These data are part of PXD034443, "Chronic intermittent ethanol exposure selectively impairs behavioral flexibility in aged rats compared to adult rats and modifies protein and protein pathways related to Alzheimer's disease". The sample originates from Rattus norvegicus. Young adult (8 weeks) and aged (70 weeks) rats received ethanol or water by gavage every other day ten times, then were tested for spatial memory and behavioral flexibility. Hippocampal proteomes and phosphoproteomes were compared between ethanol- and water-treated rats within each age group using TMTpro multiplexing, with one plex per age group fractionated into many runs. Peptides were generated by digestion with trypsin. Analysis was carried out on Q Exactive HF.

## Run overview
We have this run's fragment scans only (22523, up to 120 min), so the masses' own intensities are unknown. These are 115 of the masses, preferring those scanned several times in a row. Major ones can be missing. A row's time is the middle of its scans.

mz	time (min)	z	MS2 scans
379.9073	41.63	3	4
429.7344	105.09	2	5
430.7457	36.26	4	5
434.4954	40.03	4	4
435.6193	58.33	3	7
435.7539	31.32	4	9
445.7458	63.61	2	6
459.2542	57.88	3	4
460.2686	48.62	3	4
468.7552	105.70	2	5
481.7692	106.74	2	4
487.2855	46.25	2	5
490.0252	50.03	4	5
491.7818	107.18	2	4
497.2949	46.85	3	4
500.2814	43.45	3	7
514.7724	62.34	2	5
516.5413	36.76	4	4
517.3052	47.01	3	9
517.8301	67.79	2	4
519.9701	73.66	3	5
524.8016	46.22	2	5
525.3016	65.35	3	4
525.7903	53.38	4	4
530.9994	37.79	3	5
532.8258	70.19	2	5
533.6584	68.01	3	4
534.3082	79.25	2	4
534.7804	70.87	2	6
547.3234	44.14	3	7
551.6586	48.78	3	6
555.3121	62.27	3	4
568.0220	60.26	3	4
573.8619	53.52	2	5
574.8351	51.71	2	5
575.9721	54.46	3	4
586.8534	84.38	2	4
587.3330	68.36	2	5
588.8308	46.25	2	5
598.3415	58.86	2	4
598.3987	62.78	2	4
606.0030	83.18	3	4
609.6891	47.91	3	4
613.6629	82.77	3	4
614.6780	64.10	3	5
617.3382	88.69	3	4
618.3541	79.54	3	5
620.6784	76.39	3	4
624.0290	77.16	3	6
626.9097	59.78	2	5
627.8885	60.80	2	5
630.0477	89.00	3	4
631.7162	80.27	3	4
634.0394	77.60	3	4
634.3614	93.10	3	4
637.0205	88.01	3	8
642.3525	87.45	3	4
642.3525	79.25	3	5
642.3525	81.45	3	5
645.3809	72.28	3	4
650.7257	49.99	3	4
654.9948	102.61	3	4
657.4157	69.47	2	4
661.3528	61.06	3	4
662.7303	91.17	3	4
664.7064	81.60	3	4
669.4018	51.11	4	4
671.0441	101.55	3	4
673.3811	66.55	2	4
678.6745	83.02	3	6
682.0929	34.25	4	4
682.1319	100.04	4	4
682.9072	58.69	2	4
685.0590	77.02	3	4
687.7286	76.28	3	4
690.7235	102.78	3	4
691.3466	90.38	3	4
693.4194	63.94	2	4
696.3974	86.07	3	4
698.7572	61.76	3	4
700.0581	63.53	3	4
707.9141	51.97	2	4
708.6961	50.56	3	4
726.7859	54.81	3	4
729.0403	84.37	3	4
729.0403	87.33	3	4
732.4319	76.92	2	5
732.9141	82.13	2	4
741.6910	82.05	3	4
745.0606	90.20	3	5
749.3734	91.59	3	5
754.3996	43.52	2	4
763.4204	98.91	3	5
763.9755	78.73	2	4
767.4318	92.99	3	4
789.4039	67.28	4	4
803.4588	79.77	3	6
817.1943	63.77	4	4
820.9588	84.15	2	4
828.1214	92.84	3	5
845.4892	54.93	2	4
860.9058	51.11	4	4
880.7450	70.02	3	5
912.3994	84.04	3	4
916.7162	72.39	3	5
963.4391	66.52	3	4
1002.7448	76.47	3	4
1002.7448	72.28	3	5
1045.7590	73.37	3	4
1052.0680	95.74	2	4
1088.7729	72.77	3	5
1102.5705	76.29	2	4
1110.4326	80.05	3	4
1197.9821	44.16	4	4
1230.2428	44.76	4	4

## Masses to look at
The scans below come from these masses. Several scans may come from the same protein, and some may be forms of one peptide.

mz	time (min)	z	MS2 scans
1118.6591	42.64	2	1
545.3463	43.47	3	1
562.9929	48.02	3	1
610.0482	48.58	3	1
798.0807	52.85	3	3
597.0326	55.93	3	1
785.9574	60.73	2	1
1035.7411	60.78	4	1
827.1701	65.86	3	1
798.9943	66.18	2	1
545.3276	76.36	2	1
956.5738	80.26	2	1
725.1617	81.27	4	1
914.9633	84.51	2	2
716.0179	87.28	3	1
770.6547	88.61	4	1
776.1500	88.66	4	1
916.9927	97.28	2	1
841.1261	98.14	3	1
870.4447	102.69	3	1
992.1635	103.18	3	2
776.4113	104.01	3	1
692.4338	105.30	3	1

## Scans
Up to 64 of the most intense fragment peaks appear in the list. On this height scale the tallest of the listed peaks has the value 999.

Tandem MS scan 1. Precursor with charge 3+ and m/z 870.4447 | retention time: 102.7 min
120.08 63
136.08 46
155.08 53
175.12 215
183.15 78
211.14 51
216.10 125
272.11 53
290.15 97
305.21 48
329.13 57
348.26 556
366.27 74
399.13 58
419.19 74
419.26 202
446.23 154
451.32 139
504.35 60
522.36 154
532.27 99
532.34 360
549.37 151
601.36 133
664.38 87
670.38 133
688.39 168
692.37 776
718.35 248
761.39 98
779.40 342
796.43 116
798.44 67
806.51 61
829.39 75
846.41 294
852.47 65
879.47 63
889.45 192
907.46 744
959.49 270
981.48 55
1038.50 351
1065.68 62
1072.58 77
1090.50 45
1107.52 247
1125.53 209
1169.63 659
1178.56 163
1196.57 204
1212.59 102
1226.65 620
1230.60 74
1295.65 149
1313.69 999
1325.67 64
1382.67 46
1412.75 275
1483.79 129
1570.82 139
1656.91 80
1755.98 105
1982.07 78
Fragment assignments:
1313.69,y11
692.37,b3
907.46,b5
1169.63,y9
1226.65,y10
532.34,b2
1038.50,b6
779.40,b4
846.41,y6
1412.75,y12
959.49,y7
718.35,y5
1107.52,b7-H2O
175.12,y1
1125.53,b7
1196.57,b8
419.26,b1
889.45,b5-H2O
1178.56,b8-H2O
1295.65,b9
1570.82,y14
1483.79,y13
216.10,internal SQ
532.27,y4
761.39,b4-H2O
290.15,y2
664.38,a3
183.15,internal PL-CO
1072.58,y8
829.39,y6-NH3
419.19,y3
879.47,a5
504.35,a2
155.08,internal GP
211.14,internal PL
305.21,cleaved tag
1382.67,b10
Peptide call: (+304.21)-NLC(+57.02)SQMSAVSGPLLQWLEDR selected as M+1
Probability correct: 99%
Source protein: Lys-63-specific deubiquitinase BRCC36 (Brcc3, B2RYM5)

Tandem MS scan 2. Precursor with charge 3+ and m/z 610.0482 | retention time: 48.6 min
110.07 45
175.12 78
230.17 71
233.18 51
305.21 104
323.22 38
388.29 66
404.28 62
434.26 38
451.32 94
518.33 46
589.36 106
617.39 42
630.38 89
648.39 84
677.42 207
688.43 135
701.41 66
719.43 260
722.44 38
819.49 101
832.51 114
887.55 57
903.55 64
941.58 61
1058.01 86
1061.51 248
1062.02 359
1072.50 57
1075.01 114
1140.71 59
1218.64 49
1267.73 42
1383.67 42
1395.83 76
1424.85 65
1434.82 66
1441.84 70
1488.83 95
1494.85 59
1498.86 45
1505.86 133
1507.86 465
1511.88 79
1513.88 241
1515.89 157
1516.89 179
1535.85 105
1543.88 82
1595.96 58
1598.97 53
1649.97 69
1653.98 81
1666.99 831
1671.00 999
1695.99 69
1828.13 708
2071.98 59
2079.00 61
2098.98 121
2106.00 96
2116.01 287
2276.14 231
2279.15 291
Fragment assignments:
1828.13,parent
677.42,y3
688.43,b4
589.36,b3
305.21,cleaved tag
451.32,y1
1424.85,y10
404.28,b1
941.58,b6
1140.71,y7
887.55,y5
518.33,b2
Peptide call: (+304.21)-VNAVPRPIPEK(+304.21)
Probability correct: 90%
Source protein: Transmembrane 9 superfamily member (Tm9sf3, D3ZUD8)

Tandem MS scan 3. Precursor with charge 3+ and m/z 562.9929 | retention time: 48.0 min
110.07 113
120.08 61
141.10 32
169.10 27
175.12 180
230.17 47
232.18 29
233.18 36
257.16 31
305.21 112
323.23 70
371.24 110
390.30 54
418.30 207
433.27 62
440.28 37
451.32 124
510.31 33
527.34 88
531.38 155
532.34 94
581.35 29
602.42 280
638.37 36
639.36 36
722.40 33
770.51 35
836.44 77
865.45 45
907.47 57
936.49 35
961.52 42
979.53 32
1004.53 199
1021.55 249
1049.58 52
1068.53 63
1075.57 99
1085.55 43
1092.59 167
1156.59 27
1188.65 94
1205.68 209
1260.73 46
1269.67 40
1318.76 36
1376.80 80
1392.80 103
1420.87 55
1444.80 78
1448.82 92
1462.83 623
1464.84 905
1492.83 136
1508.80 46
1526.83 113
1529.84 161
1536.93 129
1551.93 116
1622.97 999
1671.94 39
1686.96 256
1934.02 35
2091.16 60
Fragment assignments:
602.42,b3
1686.96,parent
1021.55,y9-CH4SO
1205.68,y11-CH4SO
418.30,b1
175.12,y1
1092.59,y10-CH4SO
531.38,b2
305.21,cleaved tag
371.24,y3
527.34,y4
1068.53,y9-NH3
390.30,a1
1085.55,y9
1269.67,y11
639.36,y5-NH3
638.37,y5-H2O
770.51,b5
510.31,y4-NH3
257.16,y2-NH3
1156.59,y10
Peptide call: (+304.21)-IIAPANM(+15.99)ERPVR
Probability correct: 99%
Source protein: Abl interactor 1 (Abi1, Q9QZM5)

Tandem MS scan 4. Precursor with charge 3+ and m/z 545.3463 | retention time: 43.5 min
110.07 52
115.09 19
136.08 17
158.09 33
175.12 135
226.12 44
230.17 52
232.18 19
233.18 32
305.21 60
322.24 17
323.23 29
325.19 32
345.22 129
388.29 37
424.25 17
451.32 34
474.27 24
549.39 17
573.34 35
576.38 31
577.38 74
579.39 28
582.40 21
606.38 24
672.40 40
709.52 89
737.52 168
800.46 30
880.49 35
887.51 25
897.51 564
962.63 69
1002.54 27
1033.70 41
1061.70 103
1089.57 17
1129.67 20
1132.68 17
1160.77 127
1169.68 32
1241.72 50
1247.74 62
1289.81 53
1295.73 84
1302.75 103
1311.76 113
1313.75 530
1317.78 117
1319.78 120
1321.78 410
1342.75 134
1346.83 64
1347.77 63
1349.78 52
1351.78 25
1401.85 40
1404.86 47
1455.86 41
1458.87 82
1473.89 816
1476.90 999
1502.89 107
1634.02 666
Fragment assignments:
1634.02,parent
897.51,y8
737.52,b1
175.12,y1
345.22,y3
1160.77,b5
1061.70,b4
709.52,a1
962.63,b3
1346.83,b7
305.21,cleaved tag
1289.81,b6
1033.70,a4
672.40,y6
880.49,y8-NH3
573.34,y5
158.09,y1-NH3
325.19,internal PQV
800.46,y7
474.27,y4
424.25,internal PQVV
Peptide call: (+304.21)-K(+304.21)PQVVEGLR
Probability correct: 99%
Source protein: E3 ubiquitin-protein ligase HERC2 (Herc2, A0A0G2JUC9)

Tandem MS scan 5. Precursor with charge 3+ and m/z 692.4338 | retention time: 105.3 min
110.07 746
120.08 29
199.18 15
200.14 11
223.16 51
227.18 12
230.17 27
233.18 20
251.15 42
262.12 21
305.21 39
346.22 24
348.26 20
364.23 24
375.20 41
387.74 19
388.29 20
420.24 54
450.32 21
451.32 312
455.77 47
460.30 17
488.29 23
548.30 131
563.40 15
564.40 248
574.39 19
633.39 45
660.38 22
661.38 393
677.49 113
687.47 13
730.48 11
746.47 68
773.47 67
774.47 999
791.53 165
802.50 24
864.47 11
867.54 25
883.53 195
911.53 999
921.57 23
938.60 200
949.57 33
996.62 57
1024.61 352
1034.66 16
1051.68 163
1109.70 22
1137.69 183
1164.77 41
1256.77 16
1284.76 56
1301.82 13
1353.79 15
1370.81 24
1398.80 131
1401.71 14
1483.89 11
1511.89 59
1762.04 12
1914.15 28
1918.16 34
Fragment assignments:
911.53,b5
774.47,b4
110.07,imm. H
661.38,b3
1024.61,b6
451.32,y1
564.40,y2
938.60,y5
883.53,a5
1137.69,b7
791.53,y4
1051.68,y6
548.30,b2
1398.80,b9
677.49,y3
746.47,a4
1511.89,b10
996.62,a6
1284.76,b8
420.24,b1
223.16,internal LH-CO
633.39,a3
251.15,internal LH
375.20,internal LFN
1164.77,y7
305.21,cleaved tag
120.08,imm. F
1370.81,a9
364.23,internal LLH
488.29,internal ILFN
921.57,y5-NH3
1109.70,a7
262.12,internal FN
1034.66,y6-NH3
1256.77,a8
199.18,internal LL-CO
1301.82,y8
227.18,internal LL
1483.89,a10
Peptide call: (+304.21)-DQLLHILFNLIK(+304.21)
Probability correct: 99%
Source protein: RAB11-binding protein RELCH (Relch, A0A8I6AUX6)

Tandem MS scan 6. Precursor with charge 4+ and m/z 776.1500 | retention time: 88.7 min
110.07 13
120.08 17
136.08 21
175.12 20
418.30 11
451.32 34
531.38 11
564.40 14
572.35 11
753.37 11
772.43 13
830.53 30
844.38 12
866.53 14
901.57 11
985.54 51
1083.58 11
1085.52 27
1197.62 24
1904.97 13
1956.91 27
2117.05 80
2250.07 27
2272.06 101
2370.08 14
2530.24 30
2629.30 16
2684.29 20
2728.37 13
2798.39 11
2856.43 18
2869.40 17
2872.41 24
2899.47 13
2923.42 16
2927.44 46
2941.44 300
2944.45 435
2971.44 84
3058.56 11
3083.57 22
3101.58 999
Fragment assignments: no ion series assigned
Peptide call: no confident match

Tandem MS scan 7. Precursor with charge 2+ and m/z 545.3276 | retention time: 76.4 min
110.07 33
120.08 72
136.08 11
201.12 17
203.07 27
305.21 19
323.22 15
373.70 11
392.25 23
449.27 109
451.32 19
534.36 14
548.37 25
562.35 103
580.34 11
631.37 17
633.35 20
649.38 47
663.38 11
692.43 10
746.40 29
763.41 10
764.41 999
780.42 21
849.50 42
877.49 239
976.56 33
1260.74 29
Fragment assignments: no ion series assigned
Peptide call: no peptide assigned

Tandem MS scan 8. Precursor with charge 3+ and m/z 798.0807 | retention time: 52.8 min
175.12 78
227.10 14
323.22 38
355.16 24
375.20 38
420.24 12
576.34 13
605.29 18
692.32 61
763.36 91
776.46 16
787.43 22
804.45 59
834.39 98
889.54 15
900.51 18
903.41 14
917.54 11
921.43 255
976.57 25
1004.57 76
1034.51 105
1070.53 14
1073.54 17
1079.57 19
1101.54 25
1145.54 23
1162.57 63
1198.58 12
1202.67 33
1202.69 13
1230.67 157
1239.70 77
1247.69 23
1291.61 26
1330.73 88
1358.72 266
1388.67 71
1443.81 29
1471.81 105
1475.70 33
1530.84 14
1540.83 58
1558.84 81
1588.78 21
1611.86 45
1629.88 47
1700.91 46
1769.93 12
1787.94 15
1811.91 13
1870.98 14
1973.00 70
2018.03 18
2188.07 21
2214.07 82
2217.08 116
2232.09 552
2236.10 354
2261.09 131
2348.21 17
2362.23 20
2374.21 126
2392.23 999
Fragment assignments:
2392.23,parent
1358.72,b9
921.43,y9
1230.67,b8
1034.51,y10
1471.81,b10
834.39,y8
763.36,y7
1330.73,a9
1558.84,b11
175.12,y1
1004.57,b6
1388.67,y13
1973.00,y18
1162.57,y11
692.32,y6
804.45,b4
1540.83,b11-H2O
1629.88,b12
1700.91,b13
1611.86,b12-H2O
375.20,y3
1202.67,a8
1475.70,y14
1443.81,a10
1291.61,y12
976.57,a6
355.16,internal PEQ
1145.54,y11-NH3
787.43,b4-NH3
1588.78,y15
2018.03,b16
900.51,b5-NH3
605.29,y5
776.46,a4
889.54,a5
1787.94,b14
903.41,y9-H2O
1530.84,a11
227.10,internal PE
1870.98,b15-H2O
576.34,b2
1769.93,b14-H2O
420.24,b1
917.54,b5
Peptide call: (+304.21)-DRVEISPEQLSAASTEAER
Probability correct: 99%
Source protein: Lys-63-specific deubiquitinase BRCC36 (Brcc3, B2RYM5)

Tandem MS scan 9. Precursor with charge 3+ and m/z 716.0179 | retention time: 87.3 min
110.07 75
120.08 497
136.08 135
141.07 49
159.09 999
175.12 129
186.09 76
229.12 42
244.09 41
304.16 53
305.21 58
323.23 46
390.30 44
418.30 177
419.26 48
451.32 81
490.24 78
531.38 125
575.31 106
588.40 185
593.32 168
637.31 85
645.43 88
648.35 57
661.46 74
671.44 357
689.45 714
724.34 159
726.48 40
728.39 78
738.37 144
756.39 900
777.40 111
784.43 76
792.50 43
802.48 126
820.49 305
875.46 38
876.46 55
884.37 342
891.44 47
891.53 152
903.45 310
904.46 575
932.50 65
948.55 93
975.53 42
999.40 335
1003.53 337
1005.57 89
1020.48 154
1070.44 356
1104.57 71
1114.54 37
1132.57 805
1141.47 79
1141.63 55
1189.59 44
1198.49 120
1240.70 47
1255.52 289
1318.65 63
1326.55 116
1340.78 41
Fragment assignments:
159.09,imm. W
689.45,b4
120.08,imm. F
671.44,b4-H2O
1070.44,y8
884.37,y6
999.40,y7
820.49,b5
1255.52,y11
588.40,b3
418.30,b1
724.34,y5
891.53,b6
175.12,y1
802.48,b5-H2O
531.38,b2
1198.49,y10
1326.55,y12
948.55,b7
1005.57,b8
637.31,y4
1141.47,y9
490.24,y3
186.09,internal AGG
661.46,a4
305.21,cleaved tag
304.16,y2
390.30,a1
792.50,a5
Peptide call: (+304.21)-LLGTMAGGAADC(+57.02)SFWER
Probability correct: 99%
Source protein: Proteasome subunit beta type-5 (Psmb5, P28075)

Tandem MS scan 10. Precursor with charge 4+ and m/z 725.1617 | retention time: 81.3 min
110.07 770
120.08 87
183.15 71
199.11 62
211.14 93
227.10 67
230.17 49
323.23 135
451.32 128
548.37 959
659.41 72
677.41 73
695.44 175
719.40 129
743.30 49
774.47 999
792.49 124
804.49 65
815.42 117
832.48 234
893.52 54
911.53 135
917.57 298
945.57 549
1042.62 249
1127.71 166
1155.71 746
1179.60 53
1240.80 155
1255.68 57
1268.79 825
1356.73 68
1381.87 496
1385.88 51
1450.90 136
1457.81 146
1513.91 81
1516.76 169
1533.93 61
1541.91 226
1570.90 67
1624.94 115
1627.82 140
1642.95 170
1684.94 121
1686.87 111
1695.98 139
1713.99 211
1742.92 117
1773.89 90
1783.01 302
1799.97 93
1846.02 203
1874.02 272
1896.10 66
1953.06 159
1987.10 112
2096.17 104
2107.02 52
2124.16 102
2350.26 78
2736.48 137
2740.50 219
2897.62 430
Fragment assignments:
774.47,y4
548.37,y2
1268.79,b8
110.07,imm. H
1155.71,b7
945.57,b5
1381.87,b9
2897.62,parent
917.57,a5
1874.02,b13
1042.62,b6
832.48,b4
1541.91,b10
1713.99,b12
1846.02,a13
1642.95,b11
1516.76,y10
1127.71,a7
1953.06,y14
1240.80,a8
1695.98,b12-H2O
911.53,y5
719.40,b3
451.32,y1
815.42,y11++
1742.92,y12
1624.94,b11-H2O
1987.10,b14
2096.17,a15
2124.16,b15
211.14,internal IP
1513.91,a10
2350.26,b17
677.41,y3
659.41,y3-H2O
183.15,internal IP-CO
1356.73,y9
227.10,internal PE
804.49,a4
199.11,internal PE-CO
1255.68,y8
893.52,y5-H2O
Peptide call: (+304.21)-REELIPLILC(+57.02)TAC(+57.02)LHPEPK(+304.21)
Probability correct: 99%
Source protein: RAB11-binding protein RELCH (Relch, A0A8I6AUX6)

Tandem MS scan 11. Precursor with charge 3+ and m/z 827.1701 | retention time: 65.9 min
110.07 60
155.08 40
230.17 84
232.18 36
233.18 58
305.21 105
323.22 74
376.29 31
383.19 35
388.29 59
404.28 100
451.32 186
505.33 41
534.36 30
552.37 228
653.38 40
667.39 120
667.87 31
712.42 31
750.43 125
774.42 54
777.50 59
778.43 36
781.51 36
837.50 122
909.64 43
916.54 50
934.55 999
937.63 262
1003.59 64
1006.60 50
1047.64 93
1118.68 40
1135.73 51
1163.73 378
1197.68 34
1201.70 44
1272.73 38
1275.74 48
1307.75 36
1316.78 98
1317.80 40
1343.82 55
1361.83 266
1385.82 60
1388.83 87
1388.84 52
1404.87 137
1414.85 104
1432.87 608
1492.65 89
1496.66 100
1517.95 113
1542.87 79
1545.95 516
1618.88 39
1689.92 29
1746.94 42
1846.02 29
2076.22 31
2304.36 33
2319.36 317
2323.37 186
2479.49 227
Fragment assignments:
934.55,y6
1432.87,b8
1545.95,b9
1163.73,b5
1361.83,b7
937.63,b3
552.37,y2
2479.49,parent
451.32,y1
1404.87,a8
837.50,y5
667.39,y3
1517.95,a9
305.21,cleaved tag
1414.85,b8-H2O
404.28,b1
1316.78,y10
1047.64,y7
1542.87,y12
1343.82,b7-H2O
1135.73,a5
916.54,y6-H2O
909.64,a3
505.33,b2
155.08,internal PG
1118.68,y8
383.19,internal PGLD
2076.22,y14
376.29,a1
534.36,y2-H2O
Peptide call: (+304.21)-VTK(+304.21)PEPTALPGLDTK(+304.21)
Probability correct: 99%
Source protein: E3 ubiquitin-protein ligase HERC2 (Herc2, A0A0G2JUC9)

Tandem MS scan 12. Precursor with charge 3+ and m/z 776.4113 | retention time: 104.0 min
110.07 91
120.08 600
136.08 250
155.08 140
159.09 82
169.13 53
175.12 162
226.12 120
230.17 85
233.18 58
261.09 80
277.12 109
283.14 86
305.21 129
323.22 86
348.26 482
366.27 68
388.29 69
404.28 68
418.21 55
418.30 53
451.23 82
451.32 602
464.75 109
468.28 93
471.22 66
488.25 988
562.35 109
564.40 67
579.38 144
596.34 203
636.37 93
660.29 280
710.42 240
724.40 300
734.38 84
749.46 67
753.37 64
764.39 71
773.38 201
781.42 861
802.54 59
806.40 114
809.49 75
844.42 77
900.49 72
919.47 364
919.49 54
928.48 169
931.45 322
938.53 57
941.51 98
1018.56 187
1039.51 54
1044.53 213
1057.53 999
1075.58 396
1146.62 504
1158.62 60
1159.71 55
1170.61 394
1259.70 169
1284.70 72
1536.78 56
Fragment assignments:
1057.53,b6
488.25,y4
781.42,b4
120.08,imm. F
1170.61,b7
931.45,y9
724.40,b3
660.29,y6
136.08,imm. Y
1044.53,y10
596.34,b2
773.38,y7
928.48,b5
175.12,y1
305.21,cleaved tag
277.12,internal FE
468.28,b1
844.42,y8
900.49,a5
764.39,b4-NH3
471.22,y4-NH3
1039.51,b6-H2O
Peptide call: (+304.21)-YQQGFELLLSALGDPSER
Probability correct: 99%
Source protein: RAB11-binding protein RELCH (Relch, A0A8I6AUX6)

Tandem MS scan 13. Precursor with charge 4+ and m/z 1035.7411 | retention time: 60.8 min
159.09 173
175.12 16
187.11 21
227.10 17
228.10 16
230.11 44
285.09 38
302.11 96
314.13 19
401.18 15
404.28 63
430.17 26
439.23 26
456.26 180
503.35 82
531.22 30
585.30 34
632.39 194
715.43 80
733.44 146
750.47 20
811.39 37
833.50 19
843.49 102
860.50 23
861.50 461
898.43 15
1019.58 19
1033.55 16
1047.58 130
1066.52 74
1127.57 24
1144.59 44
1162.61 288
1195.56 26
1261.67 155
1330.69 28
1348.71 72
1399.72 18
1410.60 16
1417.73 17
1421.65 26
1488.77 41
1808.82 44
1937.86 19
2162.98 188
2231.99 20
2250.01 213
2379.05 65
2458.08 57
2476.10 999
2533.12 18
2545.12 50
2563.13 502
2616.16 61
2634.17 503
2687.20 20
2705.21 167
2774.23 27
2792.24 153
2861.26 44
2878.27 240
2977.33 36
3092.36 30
Fragment assignments:
2476.10,y22
2634.17,y24
2563.13,y23
861.50,b5
1162.61,b7
2250.01,y20
632.39,b3
2162.98,y19
456.26,y4
159.09,imm. W
2705.21,y25
1261.67,b8
2792.24,y26
733.44,b4
1047.58,b6
843.49,b5-H2O
302.11,internal WD
503.35,b2
715.43,b4-H2O
1066.52,y10
1348.71,b9
2379.05,y21
404.28,b1
2616.16,y24-H2O
2458.08,y22-H2O
2545.12,y23-H2O
1144.59,b7-H2O
1808.82,y16
2861.26,y27-H2O
230.11,internal TQ
1488.77,b11-H2O
811.39,y7
585.30,y5
531.22,internal TQWD
1330.69,b9-H2O
2774.23,y26-H2O
439.23,y4-NH3
1195.56,y11
1421.65,y13
430.17,internal QWD
187.11,internal VS
2231.99,y20-H2O
2687.20,y25-H2O
1937.86,y17
314.13,internal SPE
833.50,a5
1019.58,a6
1417.73,b10-H2O
227.10,internal PE
175.12,y1
898.43,y8
401.18,internal WDV
Peptide call: (+304.21)-VVETQWDVSSAASPESPQEC(+57.02)ARPEEPASPEEPPSR
Probability correct: 99%
Source protein: Kelch repeat and BTB domain containing 11 (Kbtbd11, D4A5J1)

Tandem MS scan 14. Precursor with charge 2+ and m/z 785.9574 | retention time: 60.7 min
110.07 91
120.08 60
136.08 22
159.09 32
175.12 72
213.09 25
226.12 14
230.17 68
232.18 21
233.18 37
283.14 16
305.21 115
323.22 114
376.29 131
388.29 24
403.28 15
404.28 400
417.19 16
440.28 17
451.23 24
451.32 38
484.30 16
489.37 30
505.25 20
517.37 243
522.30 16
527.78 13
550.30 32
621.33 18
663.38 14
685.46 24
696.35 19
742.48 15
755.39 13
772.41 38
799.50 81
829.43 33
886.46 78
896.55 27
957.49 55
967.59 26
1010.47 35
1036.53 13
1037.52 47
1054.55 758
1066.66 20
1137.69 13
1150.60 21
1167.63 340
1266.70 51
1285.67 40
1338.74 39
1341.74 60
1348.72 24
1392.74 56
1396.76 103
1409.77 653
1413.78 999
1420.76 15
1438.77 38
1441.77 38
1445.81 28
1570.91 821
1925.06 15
Fragment assignments:
1570.91,parent
1054.55,y11
404.28,b1
1167.63,y12
517.37,b2
376.29,a1
305.21,cleaved tag
799.50,b6
886.46,y9
175.12,y1
957.49,y10
1037.52,y11-NH3
772.41,y7
829.43,y8
489.37,a2
896.55,b7
967.59,b8
685.46,b4
451.23,internal PAGGPA
1150.60,y12-NH3
505.25,y4
1066.66,b9
417.19,y3-NH3
283.14,internal PAGG
742.48,b5
226.12,internal PAG
527.78,y11++
755.39,y7-NH3
1137.69,b10
Peptide call: (+304.21)-VLPAGGPAVAC(+57.02)VR
Probability correct: 99%
Source protein: Inhibitor of carbonic anhydrase (Inhca, A0ABK0LXQ3)

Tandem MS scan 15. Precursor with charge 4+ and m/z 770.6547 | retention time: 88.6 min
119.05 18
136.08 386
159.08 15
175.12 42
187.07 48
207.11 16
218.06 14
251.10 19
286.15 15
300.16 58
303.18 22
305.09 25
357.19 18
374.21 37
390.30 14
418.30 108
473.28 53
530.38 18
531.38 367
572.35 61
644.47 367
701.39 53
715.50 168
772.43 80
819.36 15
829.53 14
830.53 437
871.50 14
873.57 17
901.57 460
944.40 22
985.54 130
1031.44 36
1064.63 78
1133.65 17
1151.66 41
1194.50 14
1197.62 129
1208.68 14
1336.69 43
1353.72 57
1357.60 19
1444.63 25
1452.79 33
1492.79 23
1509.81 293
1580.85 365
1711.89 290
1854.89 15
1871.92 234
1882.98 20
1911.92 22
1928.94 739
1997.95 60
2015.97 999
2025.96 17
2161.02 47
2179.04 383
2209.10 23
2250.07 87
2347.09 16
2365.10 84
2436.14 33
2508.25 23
Fragment assignments:
2015.97,y20
1928.94,y19
901.57,b6
830.53,b5
136.08,imm. Y
2179.04,y21
644.47,b3
531.38,b2
1580.85,y16
1509.81,y15
1711.89,y17
1871.92,y18
715.50,b4
985.54,y10
1197.62,y12
418.30,b1
2250.07,y22
2365.10,y23
772.43,y8
1064.63,b7
572.35,y6
1997.95,y20-H2O
300.16,internal LAD
1353.72,y13
701.39,y7
473.28,y5
187.07,internal AD
2161.02,y21-H2O
1336.69,y13-NH3
175.12,y1
1151.66,b8
374.21,y4
1452.79,y14
2436.14,y24
305.09,internal SGC(+57.02)
1492.79,y15-NH3
2209.10,b18
2508.25,b21
1911.92,y19-NH3
303.18,y3
1882.98,b15
251.10,internal YS
357.19,y4-NH3
1133.65,b8-H2O
873.57,a6
2347.09,y23-H2O
286.15,y3-NH3
1854.89,y18-NH3
159.08,internal AD-CO
871.50,y9
390.30,a1
218.06,internal GC(+57.02)
1208.68,b9
Peptide call: (+304.21)-LLLADAYSGC(+57.02)MAGVRPDNVAEVVAGAR
Probability correct: 99%
Source protein: Kelch repeat and BTB domain containing 11 (Kbtbd11, D4A5J1)

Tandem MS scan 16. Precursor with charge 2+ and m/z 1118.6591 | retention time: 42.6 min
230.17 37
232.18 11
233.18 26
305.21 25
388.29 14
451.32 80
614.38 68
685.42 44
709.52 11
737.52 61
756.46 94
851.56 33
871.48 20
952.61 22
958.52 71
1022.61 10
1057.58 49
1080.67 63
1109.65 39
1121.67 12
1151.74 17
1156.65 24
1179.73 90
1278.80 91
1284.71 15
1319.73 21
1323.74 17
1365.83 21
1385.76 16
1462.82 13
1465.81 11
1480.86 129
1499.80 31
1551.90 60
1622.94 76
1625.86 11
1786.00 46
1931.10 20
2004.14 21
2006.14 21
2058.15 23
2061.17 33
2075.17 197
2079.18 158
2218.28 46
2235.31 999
Fragment assignments:
1480.86,b8
756.46,y4
1278.80,b6
1179.73,b5
451.32,y1
1622.94,b10
958.52,y6
614.38,y2
1080.67,b4
737.52,b1
1551.90,b9
1057.58,y7
1786.00,b11
685.42,y3
1109.65,parent-H2O++
851.56,b2
1499.80,y11
305.21,cleaved tag
1156.65,y8
952.61,b3
1365.83,b7
871.48,y5
1151.74,a5
1385.76,y10
1284.71,y9
709.52,a1
Peptide call: (+304.21)-K(+304.21)NTQVVSDAAYK(+304.21)
Probability correct: 99%
Source protein: Lasp-2 (Nebl, A6JM82)

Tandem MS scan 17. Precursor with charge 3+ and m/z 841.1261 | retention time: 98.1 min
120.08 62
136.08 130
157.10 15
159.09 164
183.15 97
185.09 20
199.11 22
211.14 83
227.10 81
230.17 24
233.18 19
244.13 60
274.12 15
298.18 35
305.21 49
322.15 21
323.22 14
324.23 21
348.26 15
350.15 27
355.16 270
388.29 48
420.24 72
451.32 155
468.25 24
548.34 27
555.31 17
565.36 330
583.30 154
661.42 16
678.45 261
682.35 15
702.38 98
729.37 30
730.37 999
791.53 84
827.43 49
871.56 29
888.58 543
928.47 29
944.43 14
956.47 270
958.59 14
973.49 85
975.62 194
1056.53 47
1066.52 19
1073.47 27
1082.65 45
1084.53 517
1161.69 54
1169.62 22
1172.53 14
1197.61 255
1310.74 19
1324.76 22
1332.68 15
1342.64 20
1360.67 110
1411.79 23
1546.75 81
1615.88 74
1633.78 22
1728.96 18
Fragment assignments:
730.37,b3
888.58,y5
1084.53,b6
565.36,y2
355.16,internal PEQ
956.47,b5
678.45,y3
1197.61,b7
975.62,y6
159.09,imm. W
451.32,y1
583.30,b2
136.08,imm. Y
1360.67,b8
702.38,a3
183.15,internal PL-CO
791.53,y4
211.14,internal PL
227.10,internal PE
1546.75,b9
420.24,b1
120.08,imm. F
1161.69,y7
305.21,cleaved tag
827.43,b4
1056.53,a6
298.18,internal SPL
871.56,y5-NH3
928.47,a5
548.34,y2-NH3
350.15,internal YW
468.25,internal PEQI
199.11,internal PE-CO
1324.76,y8
1633.78,b10
1169.62,a7
324.23,internal PLL
322.15,internal YW-CO
185.09,internal SP
1066.52,b6-H2O
555.31,a2
661.42,y3-NH3
1332.68,a8
157.10,internal SP-CO
274.12,internal WS
958.59,y6-NH3
Peptide call: (+304.21)-DYFPEQIYWSPLLNK(+304.21)
Probability correct: 99%
Source protein: 1-phosphatidylinositol 3-phosphate 5-kinase (Pikfyve, A0A8I5YBG1)

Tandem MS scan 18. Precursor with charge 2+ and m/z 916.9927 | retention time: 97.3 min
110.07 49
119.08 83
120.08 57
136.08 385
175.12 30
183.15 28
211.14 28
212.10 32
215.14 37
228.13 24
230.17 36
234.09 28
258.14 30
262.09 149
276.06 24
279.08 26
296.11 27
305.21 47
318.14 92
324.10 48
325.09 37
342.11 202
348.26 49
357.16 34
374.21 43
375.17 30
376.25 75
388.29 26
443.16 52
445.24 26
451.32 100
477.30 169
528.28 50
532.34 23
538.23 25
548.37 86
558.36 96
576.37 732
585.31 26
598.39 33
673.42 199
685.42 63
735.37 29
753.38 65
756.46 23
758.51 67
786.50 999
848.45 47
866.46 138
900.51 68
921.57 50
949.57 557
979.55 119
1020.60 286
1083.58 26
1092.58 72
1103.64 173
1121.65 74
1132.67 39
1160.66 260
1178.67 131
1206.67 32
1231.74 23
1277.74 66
Fragment assignments:
786.50,b5
576.37,b3
949.57,b6
136.08,imm. Y
1020.60,b7
1160.66,b9-H2O
342.11,y2
673.42,b4
1103.64,b8-H2O
477.30,b2
262.09,internal TC(+57.02)
1178.67,b9
558.36,b3-H2O
548.37,a3
376.25,b1
1121.65,b8
758.51,a5
1277.74,b10
443.16,y3
921.57,a6
348.26,a1
324.10,y2-H2O
305.21,cleaved tag
374.21,internal PIY
215.14,internal LT
357.16,internal LTC(+57.02)-H2O
375.17,internal LTC(+57.02)
258.14,internal TGV
234.09,internal TC(+57.02)-CO
183.15,internal PI-CO
211.14,internal PI
445.24,internal PIYA
538.23,y4-H2O
Peptide call: (+304.21)-ATVPIYATGVLTC(+57.02)Y
Probability correct: 99%
Source protein: RAB11-binding protein RELCH (Relch, A0A8I6AUX6)

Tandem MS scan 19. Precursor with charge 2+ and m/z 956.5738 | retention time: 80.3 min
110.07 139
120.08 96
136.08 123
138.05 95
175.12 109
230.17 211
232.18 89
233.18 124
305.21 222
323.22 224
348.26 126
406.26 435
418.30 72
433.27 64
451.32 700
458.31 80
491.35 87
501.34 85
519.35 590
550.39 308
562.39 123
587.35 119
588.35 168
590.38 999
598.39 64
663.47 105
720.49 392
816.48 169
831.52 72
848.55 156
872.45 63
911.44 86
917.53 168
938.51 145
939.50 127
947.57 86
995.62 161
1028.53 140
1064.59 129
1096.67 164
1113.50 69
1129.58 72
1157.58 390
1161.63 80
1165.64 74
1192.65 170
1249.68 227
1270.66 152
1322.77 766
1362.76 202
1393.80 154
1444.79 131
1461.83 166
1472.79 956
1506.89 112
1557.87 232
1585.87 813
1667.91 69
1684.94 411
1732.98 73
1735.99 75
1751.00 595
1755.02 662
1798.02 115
Fragment assignments:
590.38,b3
1322.77,y9
451.32,y1
519.35,b2
406.26,b1
720.49,y4
550.39,y2
1249.68,b9
305.21,cleaved tag
1362.76,b10
1192.65,b8
816.48,b5
917.53,b6
1461.83,b11
1096.67,y7
995.62,y6
848.55,y5
1393.80,y10
1444.79,b11-NH3
1064.59,b7
562.39,a3
1506.89,y11
663.47,y3
120.08,imm. F
491.35,a2
947.57,parent-H2O++
501.34,b2-H2O
831.52,y5-NH3
Peptide call: (+304.21)-TLAPETFQGLVK(+304.21)
Probability correct: 99%
Source protein: Reticulon-4 receptor-like 1 (Rtn4rl1, Q80WD0)

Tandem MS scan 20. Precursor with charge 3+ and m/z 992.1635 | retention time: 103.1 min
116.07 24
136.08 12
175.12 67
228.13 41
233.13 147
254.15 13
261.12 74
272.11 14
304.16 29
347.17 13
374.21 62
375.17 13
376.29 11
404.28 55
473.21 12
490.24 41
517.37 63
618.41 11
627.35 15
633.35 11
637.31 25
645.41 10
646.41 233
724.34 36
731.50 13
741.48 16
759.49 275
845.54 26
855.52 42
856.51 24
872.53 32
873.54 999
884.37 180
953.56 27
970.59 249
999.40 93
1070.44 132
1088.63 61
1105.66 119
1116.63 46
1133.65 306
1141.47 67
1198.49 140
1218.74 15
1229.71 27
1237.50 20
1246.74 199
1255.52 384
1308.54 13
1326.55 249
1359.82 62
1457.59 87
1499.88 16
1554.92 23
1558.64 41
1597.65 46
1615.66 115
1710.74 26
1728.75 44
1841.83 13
Against scan 9, this peptide measures about 828.44 Da heavier. Recurring here: that scan's y5, y6, y7, y8, y9, y10, y11 and y12. Moved by the same mass: that scan's b1 to 1246.74 (b8 here), b2 to 1359.82 (b9 here).
Fragment assignments:
873.54,b5
1255.52,y11
1133.65,b7
759.49,b4
1326.55,y12
970.59,b6
646.41,b3
1246.74,b8
884.37,y6
233.13,internal PY-CO
1198.49,y10
1070.44,y8
1105.66,a7
1615.66,y15
999.40,y7
1457.59,y13
261.12,internal PY
175.12,y1
1141.47,y9
517.37,b2
1359.82,b9
374.21,internal PYL
404.28,b1
1116.63,b7-NH3
1597.65,y15-H2O
1728.75,y16
855.52,b5-H2O
228.13,internal IN
1558.64,y14
490.24,y3
724.34,y5
304.16,y2
953.56,b6-NH3
1229.71,b8-NH3
845.54,a5
1710.74,y16-H2O
637.31,y4
856.51,b5-NH3
1237.50,y11-H2O
741.48,b4-H2O
1499.88,b11-H2O
1218.74,a8
731.50,a4
1308.54,y12-H2O
375.17,internal NPY
1841.83,y17
473.21,y3-NH3
136.08,imm. Y
618.41,a3
376.29,a1
Peptide call: (+304.21)-VIEINPYLLGTMAGGAADC(+57.02)SFWER
Probability correct: 99%
Source protein: Proteasome subunit beta type-5 (Psmb5, P28075)

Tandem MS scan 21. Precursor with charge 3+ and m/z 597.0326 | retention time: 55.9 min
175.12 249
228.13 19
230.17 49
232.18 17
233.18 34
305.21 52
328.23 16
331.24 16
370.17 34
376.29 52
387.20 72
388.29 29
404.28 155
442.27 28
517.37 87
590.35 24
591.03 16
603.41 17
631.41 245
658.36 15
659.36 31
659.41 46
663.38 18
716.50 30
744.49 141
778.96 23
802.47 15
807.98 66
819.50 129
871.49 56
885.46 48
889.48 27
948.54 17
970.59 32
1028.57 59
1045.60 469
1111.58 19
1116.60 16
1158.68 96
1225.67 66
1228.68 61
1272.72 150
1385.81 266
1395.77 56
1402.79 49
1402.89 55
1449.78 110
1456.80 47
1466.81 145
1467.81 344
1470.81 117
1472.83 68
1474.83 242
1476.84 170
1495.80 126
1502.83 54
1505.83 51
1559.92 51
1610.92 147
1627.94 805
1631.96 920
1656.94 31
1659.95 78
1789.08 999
Fragment assignments:
1789.08,parent
1045.60,y6
1385.81,y9
175.12,y1
631.41,b3
404.28,b1
1272.72,y8
744.49,b4
819.50,y4
1158.68,y7
517.37,b2
387.20,y3
1028.57,y6-NH3
871.49,internal PEK(+304.21)PD
1402.89,b7
305.21,cleaved tag
376.29,a1
659.41,internal PEK(+304.21)
370.17,y3-NH3
970.59,b6
716.50,a4
948.54,y5
603.41,a3
591.03,parent-H2O+++
802.47,y4-NH3
Peptide call: (+304.21)-VLNLPEK(+304.21)PDR
Probability correct: 99%
Source protein: Kelch repeat and BTB domain containing 11 (Kbtbd11, D4A5J1)

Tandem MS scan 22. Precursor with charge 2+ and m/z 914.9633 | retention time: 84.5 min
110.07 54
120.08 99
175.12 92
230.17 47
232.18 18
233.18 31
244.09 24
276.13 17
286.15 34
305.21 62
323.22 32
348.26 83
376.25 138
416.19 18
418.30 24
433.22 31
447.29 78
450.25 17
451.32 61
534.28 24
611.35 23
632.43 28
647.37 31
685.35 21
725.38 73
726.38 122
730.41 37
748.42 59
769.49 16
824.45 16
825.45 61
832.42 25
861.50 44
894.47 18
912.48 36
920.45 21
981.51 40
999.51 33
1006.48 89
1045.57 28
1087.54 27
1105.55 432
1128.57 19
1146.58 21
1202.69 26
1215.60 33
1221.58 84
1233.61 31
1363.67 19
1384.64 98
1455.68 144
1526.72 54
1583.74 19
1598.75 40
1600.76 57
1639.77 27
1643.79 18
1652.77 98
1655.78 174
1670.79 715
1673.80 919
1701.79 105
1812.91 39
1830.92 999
Fragment assignments:
376.25,b1
120.08,imm. F
175.12,y1
348.26,a1
447.29,b2
725.38,b4
305.21,cleaved tag
286.15,y2-NH3
433.22,y3-NH3
450.25,y3
824.45,b5
Peptide call: (+304.21)-AAYDVSSFSFFQR
Probability correct: 90%
Source protein: Synaptobrevin homolog YKT6 (Ykt6, Q5EGY4)

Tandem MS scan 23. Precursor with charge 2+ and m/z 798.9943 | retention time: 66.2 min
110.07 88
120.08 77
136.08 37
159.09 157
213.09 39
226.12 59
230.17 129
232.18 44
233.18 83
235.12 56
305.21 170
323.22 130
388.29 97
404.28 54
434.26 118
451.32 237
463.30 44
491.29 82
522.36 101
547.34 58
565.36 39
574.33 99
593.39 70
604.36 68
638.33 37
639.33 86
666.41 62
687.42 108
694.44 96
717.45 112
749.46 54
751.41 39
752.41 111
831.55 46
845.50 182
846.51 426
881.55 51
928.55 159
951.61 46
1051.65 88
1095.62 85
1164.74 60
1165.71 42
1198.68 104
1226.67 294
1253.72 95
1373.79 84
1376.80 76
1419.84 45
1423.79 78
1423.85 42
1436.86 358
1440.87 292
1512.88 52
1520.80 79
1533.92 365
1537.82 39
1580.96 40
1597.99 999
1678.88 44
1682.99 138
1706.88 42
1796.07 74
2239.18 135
Fragment assignments:
451.32,y1
305.21,cleaved tag
434.26,b1
717.45,b4
604.36,b3
666.41,y3
547.34,b2
565.36,y2
Peptide call: (+304.21)-EIGILTTNK(+304.21)
Probability correct: 90%
Source protein: Abl interactor 1 (Abi1, Q9QZM5)

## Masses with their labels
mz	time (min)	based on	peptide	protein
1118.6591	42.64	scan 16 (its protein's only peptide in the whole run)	(+304.21)-K(+304.21)NTQVVSDAAYK(+304.21)	Nebl (rests on one peptide)
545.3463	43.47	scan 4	(+304.21)-K(+304.21)PQVVEGLR	Herc2
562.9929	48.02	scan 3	(+304.21)-IIAPANM(+15.99)ERPVR	Abi1
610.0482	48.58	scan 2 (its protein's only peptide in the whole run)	(+304.21)-VNAVPRPIPEK(+304.21)	Tm9sf3 (rests on one peptide)
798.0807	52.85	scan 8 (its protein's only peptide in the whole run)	(+304.21)-DRVEISPEQLSAASTEAER	Brcc3 (rests on one peptide)
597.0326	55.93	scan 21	(+304.21)-VLNLPEK(+304.21)PDR	Kbtbd11
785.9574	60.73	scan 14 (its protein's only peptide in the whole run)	(+304.21)-VLPAGGPAVAC(+57.02)VR	Inhca (rests on one peptide)
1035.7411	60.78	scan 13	(+304.21)-VVETQWDVSSAASPESPQEC(+57.02)ARPEEPASPEEPPSR	Kbtbd11
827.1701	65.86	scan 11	(+304.21)-VTK(+304.21)PEPTALPGLDTK(+304.21)	Herc2
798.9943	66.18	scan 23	(+304.21)-EIGILTTNK(+304.21)	Abi1
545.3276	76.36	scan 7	unknown	-
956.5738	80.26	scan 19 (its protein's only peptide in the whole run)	(+304.21)-TLAPETFQGLVK(+304.21)	Rtn4rl1 (rests on one peptide)
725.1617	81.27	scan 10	(+304.21)-REELIPLILC(+57.02)TAC(+57.02)LHPEPK(+304.21)	Relch
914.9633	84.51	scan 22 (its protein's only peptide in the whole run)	(+304.21)-AAYDVSSFSFFQR	Ykt6 (rests on one peptide)
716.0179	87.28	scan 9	(+304.21)-LLGTMAGGAADC(+57.02)SFWER	Psmb5
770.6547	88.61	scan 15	(+304.21)-LLLADAYSGC(+57.02)MAGVRPDNVAEVVAGAR	Kbtbd11
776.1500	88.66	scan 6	unknown	-
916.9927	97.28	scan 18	(+304.21)-ATVPIYATGVLTC(+57.02)Y	Relch
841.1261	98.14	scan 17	(+304.21)-DYFPEQIYWSPLLNK(+304.21)	Pikfyve
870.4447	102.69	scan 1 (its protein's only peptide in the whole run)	(+304.21)-NLC(+57.02)SQMSAVSGPLLQWLEDR selected as M+1	Brcc3 (rests on one peptide)
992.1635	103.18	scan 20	(+304.21)-VIEINPYLLGTMAGGAADC(+57.02)SFWER	Psmb5
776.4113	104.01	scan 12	(+304.21)-YQQGFELLLSALGDPSER	Relch
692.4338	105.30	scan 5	(+304.21)-DQLLHILFNLIK(+304.21)	Relch

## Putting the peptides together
- Scans 1 and 8: 2 peptides of Lys-63-specific deubiquitinase BRCC36 (Brcc3, B2RYM5). These scans cover residues 88-106 and 246-265 of its 291 residues.
- Scans 3 and 23: 2 peptides of Abl interactor 1 (Abi1, Q9QZM5). These scans cover residues 108-116 and 124-135 of its 476 residues.
- Scans 4 and 11: 2 peptides of E3 ubiquitin-protein ligase HERC2 (Herc2, A0A0G2JUC9). These scans cover residues 748-762 and 3248-3256 of its 4836 residues.
- Scans 5, 10, 12 and 18: 4 peptides of RAB11-binding protein RELCH (Relch, A0A8I6AUX6). These scans cover residues 541-559, 562-573, 679-696 and 903-916 of its 1214 residues.
- Scans 9 and 20: 2 peptides of Proteasome subunit beta type-5 (Psmb5, P28075). These scans cover residues 93-116 of its 263 residues.
- Scans 13, 15 and 21: 3 peptides of Kelch repeat and BTB domain containing 11 (Kbtbd11, D4A5J1). These scans cover residues 80-114, 192-218 and 618-627 of its 633 residues.